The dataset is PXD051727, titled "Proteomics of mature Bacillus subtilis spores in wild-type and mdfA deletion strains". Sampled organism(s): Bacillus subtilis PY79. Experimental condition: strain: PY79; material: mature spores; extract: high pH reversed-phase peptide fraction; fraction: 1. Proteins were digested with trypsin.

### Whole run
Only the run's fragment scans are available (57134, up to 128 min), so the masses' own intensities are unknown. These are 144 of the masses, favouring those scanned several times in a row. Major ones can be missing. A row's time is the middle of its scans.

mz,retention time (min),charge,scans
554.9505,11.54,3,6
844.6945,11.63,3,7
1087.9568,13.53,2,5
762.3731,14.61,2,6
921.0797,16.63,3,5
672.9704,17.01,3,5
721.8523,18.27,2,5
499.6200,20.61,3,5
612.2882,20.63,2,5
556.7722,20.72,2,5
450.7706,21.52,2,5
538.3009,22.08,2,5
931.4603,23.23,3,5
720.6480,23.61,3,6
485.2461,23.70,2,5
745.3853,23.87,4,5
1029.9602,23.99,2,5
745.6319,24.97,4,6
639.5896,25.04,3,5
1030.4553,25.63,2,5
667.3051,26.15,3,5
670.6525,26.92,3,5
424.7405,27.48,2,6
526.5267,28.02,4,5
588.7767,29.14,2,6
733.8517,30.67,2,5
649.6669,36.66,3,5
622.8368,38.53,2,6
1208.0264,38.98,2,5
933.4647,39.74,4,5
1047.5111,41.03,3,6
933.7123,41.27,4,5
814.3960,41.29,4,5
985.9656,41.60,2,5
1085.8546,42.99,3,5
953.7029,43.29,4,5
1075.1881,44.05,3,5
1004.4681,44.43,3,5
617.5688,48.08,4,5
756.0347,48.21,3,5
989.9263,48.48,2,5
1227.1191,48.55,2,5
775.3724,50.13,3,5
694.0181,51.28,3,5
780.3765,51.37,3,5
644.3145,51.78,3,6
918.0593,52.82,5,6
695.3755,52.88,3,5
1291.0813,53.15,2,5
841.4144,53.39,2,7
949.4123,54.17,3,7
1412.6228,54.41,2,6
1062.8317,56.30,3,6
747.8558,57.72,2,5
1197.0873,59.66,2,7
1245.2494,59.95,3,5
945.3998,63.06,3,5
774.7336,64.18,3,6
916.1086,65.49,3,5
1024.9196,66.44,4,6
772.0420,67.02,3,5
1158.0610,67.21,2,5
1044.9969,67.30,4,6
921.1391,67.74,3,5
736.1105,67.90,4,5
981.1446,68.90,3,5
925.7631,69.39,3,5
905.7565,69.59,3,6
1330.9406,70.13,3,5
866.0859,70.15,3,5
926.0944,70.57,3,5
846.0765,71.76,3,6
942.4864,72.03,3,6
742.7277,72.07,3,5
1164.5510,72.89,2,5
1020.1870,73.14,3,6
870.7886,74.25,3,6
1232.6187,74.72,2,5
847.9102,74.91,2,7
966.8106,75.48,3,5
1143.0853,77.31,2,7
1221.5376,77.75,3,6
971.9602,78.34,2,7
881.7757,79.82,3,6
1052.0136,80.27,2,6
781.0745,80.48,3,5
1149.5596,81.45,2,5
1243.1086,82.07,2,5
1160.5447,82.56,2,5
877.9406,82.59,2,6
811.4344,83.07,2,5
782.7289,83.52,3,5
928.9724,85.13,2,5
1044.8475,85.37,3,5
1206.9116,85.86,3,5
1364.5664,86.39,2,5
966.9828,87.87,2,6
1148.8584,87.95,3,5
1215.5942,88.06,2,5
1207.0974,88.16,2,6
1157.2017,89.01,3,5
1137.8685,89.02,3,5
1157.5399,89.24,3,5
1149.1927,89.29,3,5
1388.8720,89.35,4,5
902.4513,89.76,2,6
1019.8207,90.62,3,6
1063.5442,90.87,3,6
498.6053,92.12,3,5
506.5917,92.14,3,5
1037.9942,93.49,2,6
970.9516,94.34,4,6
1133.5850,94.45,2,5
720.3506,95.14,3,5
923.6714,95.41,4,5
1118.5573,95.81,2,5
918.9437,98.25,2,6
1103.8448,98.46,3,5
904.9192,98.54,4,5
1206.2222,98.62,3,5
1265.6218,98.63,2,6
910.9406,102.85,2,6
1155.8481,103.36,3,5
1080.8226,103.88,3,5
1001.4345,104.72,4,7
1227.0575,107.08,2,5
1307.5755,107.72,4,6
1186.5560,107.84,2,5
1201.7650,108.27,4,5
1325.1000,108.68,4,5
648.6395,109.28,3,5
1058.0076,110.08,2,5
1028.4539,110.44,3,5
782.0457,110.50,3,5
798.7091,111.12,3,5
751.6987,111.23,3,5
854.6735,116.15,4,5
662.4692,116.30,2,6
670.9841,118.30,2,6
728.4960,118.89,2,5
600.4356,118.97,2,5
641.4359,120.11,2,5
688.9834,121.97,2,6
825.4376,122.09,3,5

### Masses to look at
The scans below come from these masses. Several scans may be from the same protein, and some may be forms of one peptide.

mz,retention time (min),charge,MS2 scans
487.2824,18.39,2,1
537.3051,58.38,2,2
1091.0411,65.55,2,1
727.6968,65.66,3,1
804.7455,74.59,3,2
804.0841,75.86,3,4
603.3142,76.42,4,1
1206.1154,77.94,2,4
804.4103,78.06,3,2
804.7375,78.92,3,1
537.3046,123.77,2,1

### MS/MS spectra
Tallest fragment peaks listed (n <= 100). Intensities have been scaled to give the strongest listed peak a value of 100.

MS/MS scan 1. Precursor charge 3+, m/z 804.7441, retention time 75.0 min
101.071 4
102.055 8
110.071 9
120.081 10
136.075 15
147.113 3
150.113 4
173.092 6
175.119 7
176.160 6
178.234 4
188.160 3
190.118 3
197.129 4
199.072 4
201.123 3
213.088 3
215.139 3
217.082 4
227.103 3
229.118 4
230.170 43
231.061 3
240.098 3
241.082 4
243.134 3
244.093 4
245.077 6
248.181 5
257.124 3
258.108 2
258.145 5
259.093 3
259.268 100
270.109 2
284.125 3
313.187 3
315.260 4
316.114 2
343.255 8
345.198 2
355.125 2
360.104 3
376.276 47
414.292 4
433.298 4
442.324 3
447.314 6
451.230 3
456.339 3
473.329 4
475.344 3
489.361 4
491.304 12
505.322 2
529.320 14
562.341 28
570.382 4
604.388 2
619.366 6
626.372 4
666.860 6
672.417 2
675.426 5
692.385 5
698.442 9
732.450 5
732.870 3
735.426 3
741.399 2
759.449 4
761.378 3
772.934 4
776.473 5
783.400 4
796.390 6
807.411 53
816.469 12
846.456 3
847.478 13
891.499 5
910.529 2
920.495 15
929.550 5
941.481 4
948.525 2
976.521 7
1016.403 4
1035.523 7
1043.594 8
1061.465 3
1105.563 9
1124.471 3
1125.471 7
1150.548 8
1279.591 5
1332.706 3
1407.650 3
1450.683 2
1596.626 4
What each peak is:
y1 +K[+229.1629] 376.276
y2 +D 491.304
y3 +A 562.341
y4 +I 675.426
y5 +T 776.473
y6 +D 891.499
b1 +[+229.1629]-L 343.255
b2 +A 414.292
b3 +D 529.320
b4 +Y 692.385
b5 +D 807.411
b6 +I 920.495
b7 +N[+0.9840] 1035.523
b8 +D 1150.548
b9 +E 1279.591
b10 +Q 1407.650
y5-NH3 759.449
a1 315.260
int N[+0.9840]DE 360.104
immonium Q 101.071
immonium E 102.055
immonium Y 136.075
cleaved tag 230.170
Assignment: [+229.1629]-LADYDIN[+0.9840]DEQLDTIADK[+229.1629] picked at isotope +1 (confidence 0.90)

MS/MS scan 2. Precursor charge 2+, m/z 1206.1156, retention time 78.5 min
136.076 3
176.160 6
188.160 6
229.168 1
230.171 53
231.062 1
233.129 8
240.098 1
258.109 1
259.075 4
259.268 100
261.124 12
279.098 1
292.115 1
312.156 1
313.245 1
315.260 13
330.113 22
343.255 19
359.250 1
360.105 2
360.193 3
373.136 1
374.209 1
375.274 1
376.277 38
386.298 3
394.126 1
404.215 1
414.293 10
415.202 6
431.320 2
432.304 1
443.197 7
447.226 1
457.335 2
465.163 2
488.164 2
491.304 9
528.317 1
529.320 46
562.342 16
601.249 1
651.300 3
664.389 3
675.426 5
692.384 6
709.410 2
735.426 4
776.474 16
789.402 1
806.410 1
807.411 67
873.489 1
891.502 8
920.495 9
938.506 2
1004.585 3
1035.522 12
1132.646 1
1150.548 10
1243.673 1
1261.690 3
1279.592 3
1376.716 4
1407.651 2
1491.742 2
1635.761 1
What each peak is:
y1 +K[+229.1629] 376.277
y2 +D 491.304
y3 +A 562.342
y4 +I 675.426
y5 +T 776.474
y6 +D 891.502
y7 +L 1004.585
y8 +Q 1132.646
y9 +E 1261.690
y10 +D 1376.716
y11 +N[+0.9840] 1491.742
b1 +[+229.1629]-L 343.255
b2 +A 414.293
b3 +D 529.320
b4 +Y 692.384
b5 +D 807.411
b6 +I 920.495
b7 +N[+0.9840] 1035.522
b8 +D 1150.548
b9 +E 1279.592
b10 +Q 1407.651
b12 +LD 1635.761
y1-NH3 359.250
y6-H2O 873.489
y9-H2O 1243.673
b5-H2O 789.402
a1 315.260
a2 386.298
a4 664.389
int N[+0.9840]D 231.062
int EQ-H2O 240.098
int EQ 258.109
int DY 279.098
int N[+0.9840]DE 360.105
int DEQ 373.136
int DYD 394.126
int ADYD 465.163
int N[+0.9840]DEQ 488.164
immonium Y 136.076
cleaved tag 230.171
Assignment: [+229.1629]-LADYDIN[+0.9840]DEQLDTIADK[+229.1629] (confidence 0.99)

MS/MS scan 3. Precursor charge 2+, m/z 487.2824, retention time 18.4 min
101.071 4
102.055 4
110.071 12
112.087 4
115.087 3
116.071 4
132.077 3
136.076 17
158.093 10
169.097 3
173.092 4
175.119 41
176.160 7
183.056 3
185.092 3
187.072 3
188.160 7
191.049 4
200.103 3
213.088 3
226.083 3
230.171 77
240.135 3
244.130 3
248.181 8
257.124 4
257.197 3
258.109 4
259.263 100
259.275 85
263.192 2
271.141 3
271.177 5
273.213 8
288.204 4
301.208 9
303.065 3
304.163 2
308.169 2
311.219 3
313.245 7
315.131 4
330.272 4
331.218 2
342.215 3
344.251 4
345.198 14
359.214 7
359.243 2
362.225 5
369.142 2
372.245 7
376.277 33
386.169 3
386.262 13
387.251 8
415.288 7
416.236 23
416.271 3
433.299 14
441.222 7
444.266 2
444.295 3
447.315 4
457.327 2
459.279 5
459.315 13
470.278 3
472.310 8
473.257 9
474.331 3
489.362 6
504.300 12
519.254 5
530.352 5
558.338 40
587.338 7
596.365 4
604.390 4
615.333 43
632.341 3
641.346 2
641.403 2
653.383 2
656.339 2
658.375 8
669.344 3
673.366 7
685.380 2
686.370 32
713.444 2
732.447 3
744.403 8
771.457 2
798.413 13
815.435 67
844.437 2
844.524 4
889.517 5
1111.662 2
What each peak is:
y1 +R 175.119
y2 +L 288.204
y3 +A 359.243
y5 +AQ 558.338
y6 +D 673.366
b1 +[+229.1629]-A 301.208
b2 +D 416.236
b4 +AQ 615.333
b5 +A 686.370
y1-NH3 158.093
y2-NH3 271.177
y3-NH3 342.215
y4-NH3 470.278
y6-NH3 656.339
b5-NH3 669.344
a1 273.213
a3 459.279
a4 587.338
a5 658.375
int AQA 271.141
int DAQ 315.131
int DAQA 386.169
immonium Q 101.071
immonium R-NH3 112.087
cleaved tag 230.171
Assignment: [+229.1629]-ADAQALR (confidence 0.95)

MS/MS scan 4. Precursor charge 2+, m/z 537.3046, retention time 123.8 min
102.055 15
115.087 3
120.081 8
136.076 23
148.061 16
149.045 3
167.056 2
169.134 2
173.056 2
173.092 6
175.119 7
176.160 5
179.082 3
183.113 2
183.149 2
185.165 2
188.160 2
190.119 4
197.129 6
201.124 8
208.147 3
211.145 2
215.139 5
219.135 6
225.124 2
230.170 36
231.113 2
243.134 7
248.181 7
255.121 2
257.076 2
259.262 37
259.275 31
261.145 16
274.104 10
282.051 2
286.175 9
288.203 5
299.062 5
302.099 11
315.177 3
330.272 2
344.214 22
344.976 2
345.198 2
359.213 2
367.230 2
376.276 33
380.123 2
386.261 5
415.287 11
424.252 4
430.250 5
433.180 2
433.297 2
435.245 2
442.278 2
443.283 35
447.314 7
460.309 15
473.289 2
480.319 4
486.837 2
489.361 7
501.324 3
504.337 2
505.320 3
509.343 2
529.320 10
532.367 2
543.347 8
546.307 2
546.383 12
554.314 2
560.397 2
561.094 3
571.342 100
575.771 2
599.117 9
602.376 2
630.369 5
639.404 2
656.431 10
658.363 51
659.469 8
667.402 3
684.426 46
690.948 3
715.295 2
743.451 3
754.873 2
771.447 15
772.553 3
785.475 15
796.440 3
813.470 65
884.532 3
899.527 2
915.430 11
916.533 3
What each peak is:
y1 +E 148.061
y2 +L 261.145
b1 +[+229.1629]-N 344.214
b2 +V 443.283
b3 +Q 571.342
b4 +L 684.426
b5 +E 813.470
y2-H2O 243.134
b3-NH3 554.314
b4-NH3 667.402
b5-NH3 796.440
a2 415.287
a3 543.347
a4 656.431
a5 785.475
immonium E 102.055
cleaved tag 230.170
Assignment: [+229.1629]-NVQLELE (confidence 0.95)

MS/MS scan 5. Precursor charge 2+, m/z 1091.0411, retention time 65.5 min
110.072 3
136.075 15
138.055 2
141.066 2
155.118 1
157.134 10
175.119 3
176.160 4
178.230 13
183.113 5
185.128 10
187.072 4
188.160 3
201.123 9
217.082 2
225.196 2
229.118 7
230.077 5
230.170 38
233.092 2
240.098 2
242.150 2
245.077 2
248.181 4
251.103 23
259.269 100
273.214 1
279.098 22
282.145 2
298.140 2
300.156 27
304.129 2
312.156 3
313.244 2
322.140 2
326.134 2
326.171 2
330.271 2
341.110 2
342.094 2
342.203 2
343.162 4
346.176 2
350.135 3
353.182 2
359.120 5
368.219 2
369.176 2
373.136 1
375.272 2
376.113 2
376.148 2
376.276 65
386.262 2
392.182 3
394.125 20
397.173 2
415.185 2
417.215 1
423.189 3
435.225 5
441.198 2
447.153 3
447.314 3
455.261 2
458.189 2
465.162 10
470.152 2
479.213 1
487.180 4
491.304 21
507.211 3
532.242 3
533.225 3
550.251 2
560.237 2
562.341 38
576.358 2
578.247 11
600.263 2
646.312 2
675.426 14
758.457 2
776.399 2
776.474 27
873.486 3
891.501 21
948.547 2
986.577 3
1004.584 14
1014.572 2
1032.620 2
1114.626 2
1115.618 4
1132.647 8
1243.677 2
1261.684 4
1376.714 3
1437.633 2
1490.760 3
Relative to scan 2, this peptide measures about 230.15 Da lighter. Shared peaks include scan 2's y3, y4, y5, y6, y7, y8, y9 and y10.
What each peak is:
y1 +K[+229.1629] 376.276
y2 +D 491.304
y3 +A 562.341
y4 +I 675.426
y5 +T 776.474
y6 +D 891.501
y7 +L 1004.584
y8 +Q 1132.647
y9 +E 1261.684
y10 +D 1376.714
y11 +N 1490.760
b2 +LA 185.128
b3 +D 300.156
b5 +YD 578.247
y5-H2O 758.457
y6-H2O 873.486
y7-H2O 986.577
y8-H2O 1114.626
y8-NH3 1115.618
y9-H2O 1243.677
b3-H2O 282.145
b5-H2O 560.237
a2 157.134
a5 550.251
int AD 187.072
int DI-CO 201.123
int DT 217.082
int DI 229.118
int ND 230.077
int QL 242.150
int DE 245.077
int DY-CO 251.103
int DY 279.098
int NDE-H2O 341.110
int DIN 343.162
int ADY 350.135
int NDE 359.120
int DEQ 373.136
int YDI 392.182
int DYD 394.125
int DIND 458.189
int ADYD 465.162
int NDEQ 487.180
int DYDI 507.211
immonium Y 136.075
cleaved tag 230.170
Assignment: LADYDINDEQLDTIADK[+229.1629] (confidence 0.98)

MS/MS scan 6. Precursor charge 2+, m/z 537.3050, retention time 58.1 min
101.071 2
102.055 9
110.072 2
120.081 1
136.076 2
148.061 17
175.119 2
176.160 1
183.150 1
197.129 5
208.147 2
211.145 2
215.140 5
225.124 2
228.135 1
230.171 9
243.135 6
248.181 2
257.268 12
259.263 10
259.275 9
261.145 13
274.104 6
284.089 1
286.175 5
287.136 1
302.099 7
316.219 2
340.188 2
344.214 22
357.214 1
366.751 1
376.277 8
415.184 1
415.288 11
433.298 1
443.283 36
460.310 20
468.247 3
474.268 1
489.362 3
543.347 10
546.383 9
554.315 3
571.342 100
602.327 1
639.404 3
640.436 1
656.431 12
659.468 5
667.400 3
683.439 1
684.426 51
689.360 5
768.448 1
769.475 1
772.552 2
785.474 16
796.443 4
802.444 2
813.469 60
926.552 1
Same precursor as scan 4, but 66 min earlier. Shared peaks include scan 4's b1, b2, b3, b4, b5, y1 and y2.
What each peak is:
y1 +E 148.061
y2 +L 261.145
b1 +[+229.1629]-N 344.214
b2 +V 443.283
b3 +Q 571.342
b4 +L 684.426
b5 +E 813.469
b6 +L 926.552
y2-H2O 243.135
b3-NH3 554.315
b4-NH3 667.400
b5-NH3 796.443
a1 316.219
a2 415.288
a3 543.347
a4 656.431
a5 785.474
int VQ 228.135
immonium Q 101.071
immonium E 102.055
cleaved tag 230.171
Assignment: [+229.1629]-NVQLELE (confidence 0.98)

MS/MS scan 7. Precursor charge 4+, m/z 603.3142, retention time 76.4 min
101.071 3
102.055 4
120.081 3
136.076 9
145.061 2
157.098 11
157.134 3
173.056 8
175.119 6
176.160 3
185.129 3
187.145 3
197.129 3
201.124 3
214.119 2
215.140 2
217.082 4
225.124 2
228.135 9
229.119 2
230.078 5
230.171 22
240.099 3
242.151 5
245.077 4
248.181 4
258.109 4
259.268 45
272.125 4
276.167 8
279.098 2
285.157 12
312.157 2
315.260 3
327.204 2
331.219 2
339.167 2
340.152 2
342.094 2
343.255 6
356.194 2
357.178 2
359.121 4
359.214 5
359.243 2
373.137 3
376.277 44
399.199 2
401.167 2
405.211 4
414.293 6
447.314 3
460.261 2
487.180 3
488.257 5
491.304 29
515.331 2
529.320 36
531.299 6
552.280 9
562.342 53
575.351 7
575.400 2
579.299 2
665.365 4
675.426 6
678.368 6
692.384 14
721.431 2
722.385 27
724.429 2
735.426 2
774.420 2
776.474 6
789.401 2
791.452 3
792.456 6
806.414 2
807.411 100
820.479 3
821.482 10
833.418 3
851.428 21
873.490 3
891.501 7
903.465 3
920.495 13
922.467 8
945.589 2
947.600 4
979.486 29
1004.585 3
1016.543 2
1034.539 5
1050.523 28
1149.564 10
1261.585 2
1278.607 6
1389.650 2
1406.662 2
Relative to scan 5, this peptide measures about 229.16 Da heavier. Shared peaks include that scan's y1, y2, y3, y4, y5, y6 and y7. Shifted by that mass: scan 5's b2 to 414.293, b3 to 529.320, b5 to 807.411.
What each peak is:
y1 +K[+229.1629] 376.277
y2 +D 491.304
y3 +A 562.342
y4 +I 675.426
y5 +T 776.474
y6 +D 891.501
y7 +L 1004.585
b1 +[+229.1629]-L 343.255
b2 +A 414.293
b3 +D 529.320
b4 +Y 692.384
b5 +D 807.411
b6 +I 920.495
b7 +N 1034.539
b8 +D 1149.564
b9 +E 1278.607
b10 +Q 1406.662
y6-H2O 873.490
y13-NH3²⁺ 851.428
b5-H2O 789.401
b9-NH3 1261.585
b10-NH3 1389.650
a1 315.260
int IA-CO 157.134
int IA 185.129
int TI-CO 187.145
int TI-H2O 197.129
int DI-CO 201.124
int TI 215.140
int DT 217.082
int IN 228.135
int DI 229.119
int ND 230.078
int EQ-H2O 240.099
int QL 242.151
int DE 245.077
int EQ 258.109
int DY 279.098
int QLD 357.178
int NDE 359.121
int DEQ 373.137
int NDEQ 487.180
immonium Q 101.071
immonium E 102.055
immonium Y 136.076
cleaved tag 230.171
Assignment: [+229.1629]-LADYDINDEQLDTIADK[+229.1629] (confidence 0.99)
Likely co-fragmented peptide: [+229.1629]-EYGVLIEEEGVALR, charge 3, m/z 602.67; its peaks: y1 175.119, y3 359.243, y5 515.331, b3 579.299, b4 678.368, b5 791.452

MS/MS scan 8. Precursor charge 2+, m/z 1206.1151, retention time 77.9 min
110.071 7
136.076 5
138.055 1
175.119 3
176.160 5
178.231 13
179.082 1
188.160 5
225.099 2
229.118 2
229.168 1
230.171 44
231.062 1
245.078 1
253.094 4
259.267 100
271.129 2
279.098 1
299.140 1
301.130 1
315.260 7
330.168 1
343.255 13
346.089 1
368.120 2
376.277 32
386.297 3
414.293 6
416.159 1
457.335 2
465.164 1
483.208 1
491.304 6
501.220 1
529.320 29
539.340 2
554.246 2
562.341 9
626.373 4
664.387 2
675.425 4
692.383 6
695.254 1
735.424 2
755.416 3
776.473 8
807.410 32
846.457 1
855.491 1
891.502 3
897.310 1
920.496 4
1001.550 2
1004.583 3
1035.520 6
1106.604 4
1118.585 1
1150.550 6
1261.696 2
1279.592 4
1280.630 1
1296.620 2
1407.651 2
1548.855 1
The same precursor as scan 2. Recurring here: scan 2's y1, y2, y3, y4, y5, y6, y7 and y9.
What each peak is:
y1 +K[+229.1629] 376.277
y2 +D 491.304
y3 +A 562.341
y4 +I 675.425
y5 +T 776.473
y6 +D 891.502
y7 +L 1004.583
y9 +EQ 1261.696
b1 +[+229.1629]-L 343.255
b2 +A 414.293
b3 +D 529.320
b4 +Y 692.383
b5 +D 807.410
b6 +I 920.496
b7 +N[+0.9840] 1035.520
b8 +D 1150.550
b9 +E 1279.592
b10 +Q 1407.651
a1 315.260
a2 386.297
a4 664.387
int DI 229.118
int N[+0.9840]D 231.062
int DE 245.078
int DY 279.098
int LDT 330.168
int ADYD 465.164
immonium Y 136.076
cleaved tag 230.171
Assignment: [+229.1629]-LADYDIN[+0.9840]DEQLDTIADK[+229.1629] (confidence 0.99)

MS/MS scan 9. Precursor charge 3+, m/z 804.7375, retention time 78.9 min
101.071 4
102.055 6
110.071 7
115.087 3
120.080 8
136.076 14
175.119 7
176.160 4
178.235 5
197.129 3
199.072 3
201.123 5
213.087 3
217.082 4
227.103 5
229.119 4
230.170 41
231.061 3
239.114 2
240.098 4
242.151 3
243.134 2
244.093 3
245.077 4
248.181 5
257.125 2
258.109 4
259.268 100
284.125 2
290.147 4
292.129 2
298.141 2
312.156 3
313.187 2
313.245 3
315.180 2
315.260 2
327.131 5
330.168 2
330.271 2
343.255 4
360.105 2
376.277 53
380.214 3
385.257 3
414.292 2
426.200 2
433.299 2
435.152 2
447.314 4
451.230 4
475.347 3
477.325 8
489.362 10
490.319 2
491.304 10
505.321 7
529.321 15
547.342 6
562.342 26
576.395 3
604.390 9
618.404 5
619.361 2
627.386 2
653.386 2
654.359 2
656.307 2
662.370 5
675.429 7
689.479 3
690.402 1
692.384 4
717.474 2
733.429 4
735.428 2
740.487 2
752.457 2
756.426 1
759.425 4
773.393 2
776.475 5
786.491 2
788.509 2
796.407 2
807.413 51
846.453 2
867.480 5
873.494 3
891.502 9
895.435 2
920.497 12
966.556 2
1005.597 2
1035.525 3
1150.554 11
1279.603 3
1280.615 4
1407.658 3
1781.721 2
What each peak is:
y1 +K[+229.1629] 376.277
y2 +D 491.304
y3 +A 562.342
y4 +I 675.429
y5 +T 776.475
y6 +D 891.502
b1 +[+229.1629]-L 343.255
b2 +A 414.292
b3 +D 529.321
b4 +Y 692.384
b5 +D 807.413
b6 +I 920.497
b7 +N[+0.9840] 1035.525
b8 +D 1150.554
b9 +E 1279.603
b10 +Q 1407.658
y6-H2O 873.494
a1 315.260
int LDT-H2O 312.156
int LDT 330.168
int N[+0.9840]DE 360.105
immonium Q 101.071
immonium E 102.055
immonium Y 136.076
cleaved tag 230.170
b9+i 1280.615
Assignment: [+229.1629]-LADYDIN[+0.9840]DEQLDTIADK[+229.1629] picked at isotope +1 (confidence 0.60); [+229.1629]-LADYDIN[+0.9840]DEQ[+0.9840]LDTIADK[+229.1629] (confidence 0.30)
A deamidated peptide is hard to tell from a heavier isotope of the unmodified one.

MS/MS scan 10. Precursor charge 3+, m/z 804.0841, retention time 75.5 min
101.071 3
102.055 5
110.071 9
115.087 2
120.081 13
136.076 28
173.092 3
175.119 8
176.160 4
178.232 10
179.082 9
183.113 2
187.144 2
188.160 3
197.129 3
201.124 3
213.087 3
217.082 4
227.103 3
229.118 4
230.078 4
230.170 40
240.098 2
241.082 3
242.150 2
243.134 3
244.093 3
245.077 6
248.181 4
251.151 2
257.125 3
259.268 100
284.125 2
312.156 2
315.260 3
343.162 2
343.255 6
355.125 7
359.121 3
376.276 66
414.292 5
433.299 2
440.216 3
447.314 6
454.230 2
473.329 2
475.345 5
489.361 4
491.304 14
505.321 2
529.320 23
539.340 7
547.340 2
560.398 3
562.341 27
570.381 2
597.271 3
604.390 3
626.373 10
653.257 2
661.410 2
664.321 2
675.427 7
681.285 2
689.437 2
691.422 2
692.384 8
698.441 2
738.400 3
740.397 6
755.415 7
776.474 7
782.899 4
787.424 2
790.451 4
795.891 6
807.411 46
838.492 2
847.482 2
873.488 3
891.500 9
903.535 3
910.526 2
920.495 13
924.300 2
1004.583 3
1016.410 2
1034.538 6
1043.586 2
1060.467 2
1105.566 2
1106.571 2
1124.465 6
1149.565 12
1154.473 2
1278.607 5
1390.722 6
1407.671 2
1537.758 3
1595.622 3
The same neutral mass as scan 7, in a different charge state. The peaks in common include scan 7's b9, y1, y2, y3, y4, y5, y6 and y7.
What each peak is:
y1 +K[+229.1629] 376.276
y2 +D 491.304
y3 +A 562.341
y4 +I 675.427
y5 +T 776.474
y6 +D 891.500
y7 +L 1004.583
b1 +[+229.1629]-L 343.255
b2 +A 414.292
b3 +D 529.320
b4 +Y 692.384
b5 +D 807.411
b6 +I 920.495
b7 +N 1034.538
b8 +D 1149.565
b9 +E 1278.607
y6-H2O 873.488
a1 315.260
int DI-CO 201.124
int DT 217.082
int DI 229.118
int ND 230.078
int QL 242.150
int DE 245.077
int DIN 343.162
int NDE 359.121
immonium Q 101.071
immonium E 102.055
immonium Y 136.076
cleaved tag 230.170
Assignment: [+229.1629]-LADYDINDEQLDTIADK[+229.1629] (confidence 0.99)

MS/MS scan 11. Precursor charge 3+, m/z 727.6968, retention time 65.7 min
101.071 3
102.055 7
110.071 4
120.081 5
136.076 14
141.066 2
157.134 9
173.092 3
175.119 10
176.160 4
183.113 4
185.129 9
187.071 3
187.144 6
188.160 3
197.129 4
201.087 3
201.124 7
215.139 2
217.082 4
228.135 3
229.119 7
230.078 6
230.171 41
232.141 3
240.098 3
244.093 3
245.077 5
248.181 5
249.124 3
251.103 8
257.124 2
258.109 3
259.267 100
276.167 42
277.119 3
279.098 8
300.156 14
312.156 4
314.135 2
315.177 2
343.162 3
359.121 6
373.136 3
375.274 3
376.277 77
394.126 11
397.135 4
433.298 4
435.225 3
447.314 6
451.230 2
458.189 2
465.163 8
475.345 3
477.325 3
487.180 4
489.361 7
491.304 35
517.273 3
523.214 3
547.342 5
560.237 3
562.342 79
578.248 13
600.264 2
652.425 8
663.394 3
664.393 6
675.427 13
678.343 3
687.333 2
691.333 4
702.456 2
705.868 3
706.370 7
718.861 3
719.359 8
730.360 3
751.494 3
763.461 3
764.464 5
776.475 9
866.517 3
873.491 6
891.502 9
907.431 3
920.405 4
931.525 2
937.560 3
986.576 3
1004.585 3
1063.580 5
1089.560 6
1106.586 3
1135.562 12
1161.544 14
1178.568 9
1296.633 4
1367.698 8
Same neutral mass as scan 5, in a different charge state and at about the same time. Recurring here: scan 5's b5, y1, y2, y3, y4, y5, y6 and y7.
What each peak is:
y1 +K[+229.1629] 376.277
y2 +D 491.304
y3 +A 562.342
y4 +I 675.427
y5 +T 776.475
y6 +D 891.502
y7 +L 1004.585
b2 +LA 185.129
b3 +D 300.156
b5 +YD 578.248
b6 +I 691.333
b8 +ND 920.405
y6-H2O 873.491
y7-H2O 986.576
b5-H2O 560.237
a2 157.134
int DIN 343.162
int NDE 359.121
int DEQ 373.136
int DYD 394.126
int DIND 458.189
int ADYD 465.163
int NDEQ 487.180
immonium Q 101.071
immonium E 102.055
immonium Y 136.076
cleaved tag 230.171
Assignment: LADYDINDEQLDTIADK[+229.1629] (confidence 0.99)

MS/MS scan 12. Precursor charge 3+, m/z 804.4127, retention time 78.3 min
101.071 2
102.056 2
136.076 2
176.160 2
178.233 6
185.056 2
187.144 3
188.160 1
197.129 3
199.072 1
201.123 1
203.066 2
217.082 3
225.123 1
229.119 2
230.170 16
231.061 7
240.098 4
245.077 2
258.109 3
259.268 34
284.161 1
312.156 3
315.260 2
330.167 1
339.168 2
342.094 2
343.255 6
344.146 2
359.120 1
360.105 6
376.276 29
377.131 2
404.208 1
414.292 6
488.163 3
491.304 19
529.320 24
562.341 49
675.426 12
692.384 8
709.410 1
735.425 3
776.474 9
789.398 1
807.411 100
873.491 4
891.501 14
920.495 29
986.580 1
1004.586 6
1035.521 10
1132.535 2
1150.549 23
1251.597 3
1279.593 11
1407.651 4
The same neutral mass as scan 2, at another charge and at about the same time. The peaks in common include scan 2's b10, y1, y2, y3, y4, y5, y6 and y7.
What each peak is:
y1 +K[+229.1629] 376.276
y2 +D 491.304
y3 +A 562.341
y4 +I 675.426
y5 +T 776.474
y6 +D 891.501
y7 +L 1004.586
b1 +[+229.1629]-L 343.255
b2 +A 414.292
b3 +D 529.320
b4 +Y 692.384
b5 +D 807.411
b6 +I 920.495
b7 +N[+0.9840] 1035.521
b8 +D 1150.549
b9 +E 1279.593
b10 +Q 1407.651
y6-H2O 873.491
y7-H2O 986.580
b5-H2O 789.398
b8-H2O 1132.535
a1 315.260
a9 1251.597
int DT-H2O 199.072
int DI-CO 201.123
int N[+0.9840]D-CO 203.066
int DT 217.082
int DI 229.119
int N[+0.9840]D 231.061
int EQ-H2O 240.098
int DE 245.077
int EQ 258.109
int LDT-H2O 312.156
int LDT 330.167
int N[+0.9840]DE-H2O 342.094
int DIN[+0.9840] 344.146
int N[+0.9840]DE 360.105
int N[+0.9840]DEQ 488.163
immonium Q 101.071
immonium E 102.056
immonium Y 136.076
cleaved tag 230.170
Assignment: [+229.1629]-LADYDIN[+0.9840]DEQLDTIADK[+229.1629] (confidence 0.99)

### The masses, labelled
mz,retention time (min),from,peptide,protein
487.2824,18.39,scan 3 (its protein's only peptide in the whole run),[+229.1629]-ADAQALR,ybbF (rests on one peptide)
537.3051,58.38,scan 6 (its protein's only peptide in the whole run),[+229.1629]-NVQLELE,hfq (rests on one peptide)
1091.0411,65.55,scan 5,LADYDINDEQLDTIADK[+229.1629],yugJ
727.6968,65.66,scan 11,LADYDINDEQLDTIADK[+229.1629],yugJ
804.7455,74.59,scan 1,[+229.1629]-LADYDIN[+0.9840]DEQLDTIADK[+229.1629] picked at isotope +1,yugJ
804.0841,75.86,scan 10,[+229.1629]-LADYDINDEQLDTIADK[+229.1629],yugJ
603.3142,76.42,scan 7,[+229.1629]-LADYDINDEQLDTIADK[+229.1629],yugJ
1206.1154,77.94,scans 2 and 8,[+229.1629]-LADYDIN[+0.9840]DEQLDTIADK[+229.1629],yugJ
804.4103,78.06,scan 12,[+229.1629]-LADYDIN[+0.9840]DEQLDTIADK[+229.1629],yugJ
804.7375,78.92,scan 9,[+229.1629]-LADYDIN[+0.9840]DEQLDTIADK[+229.1629] picked at isotope +1 (uncertain),yugJ
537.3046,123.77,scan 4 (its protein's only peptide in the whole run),[+229.1629]-NVQLELE,hfq (rests on one peptide)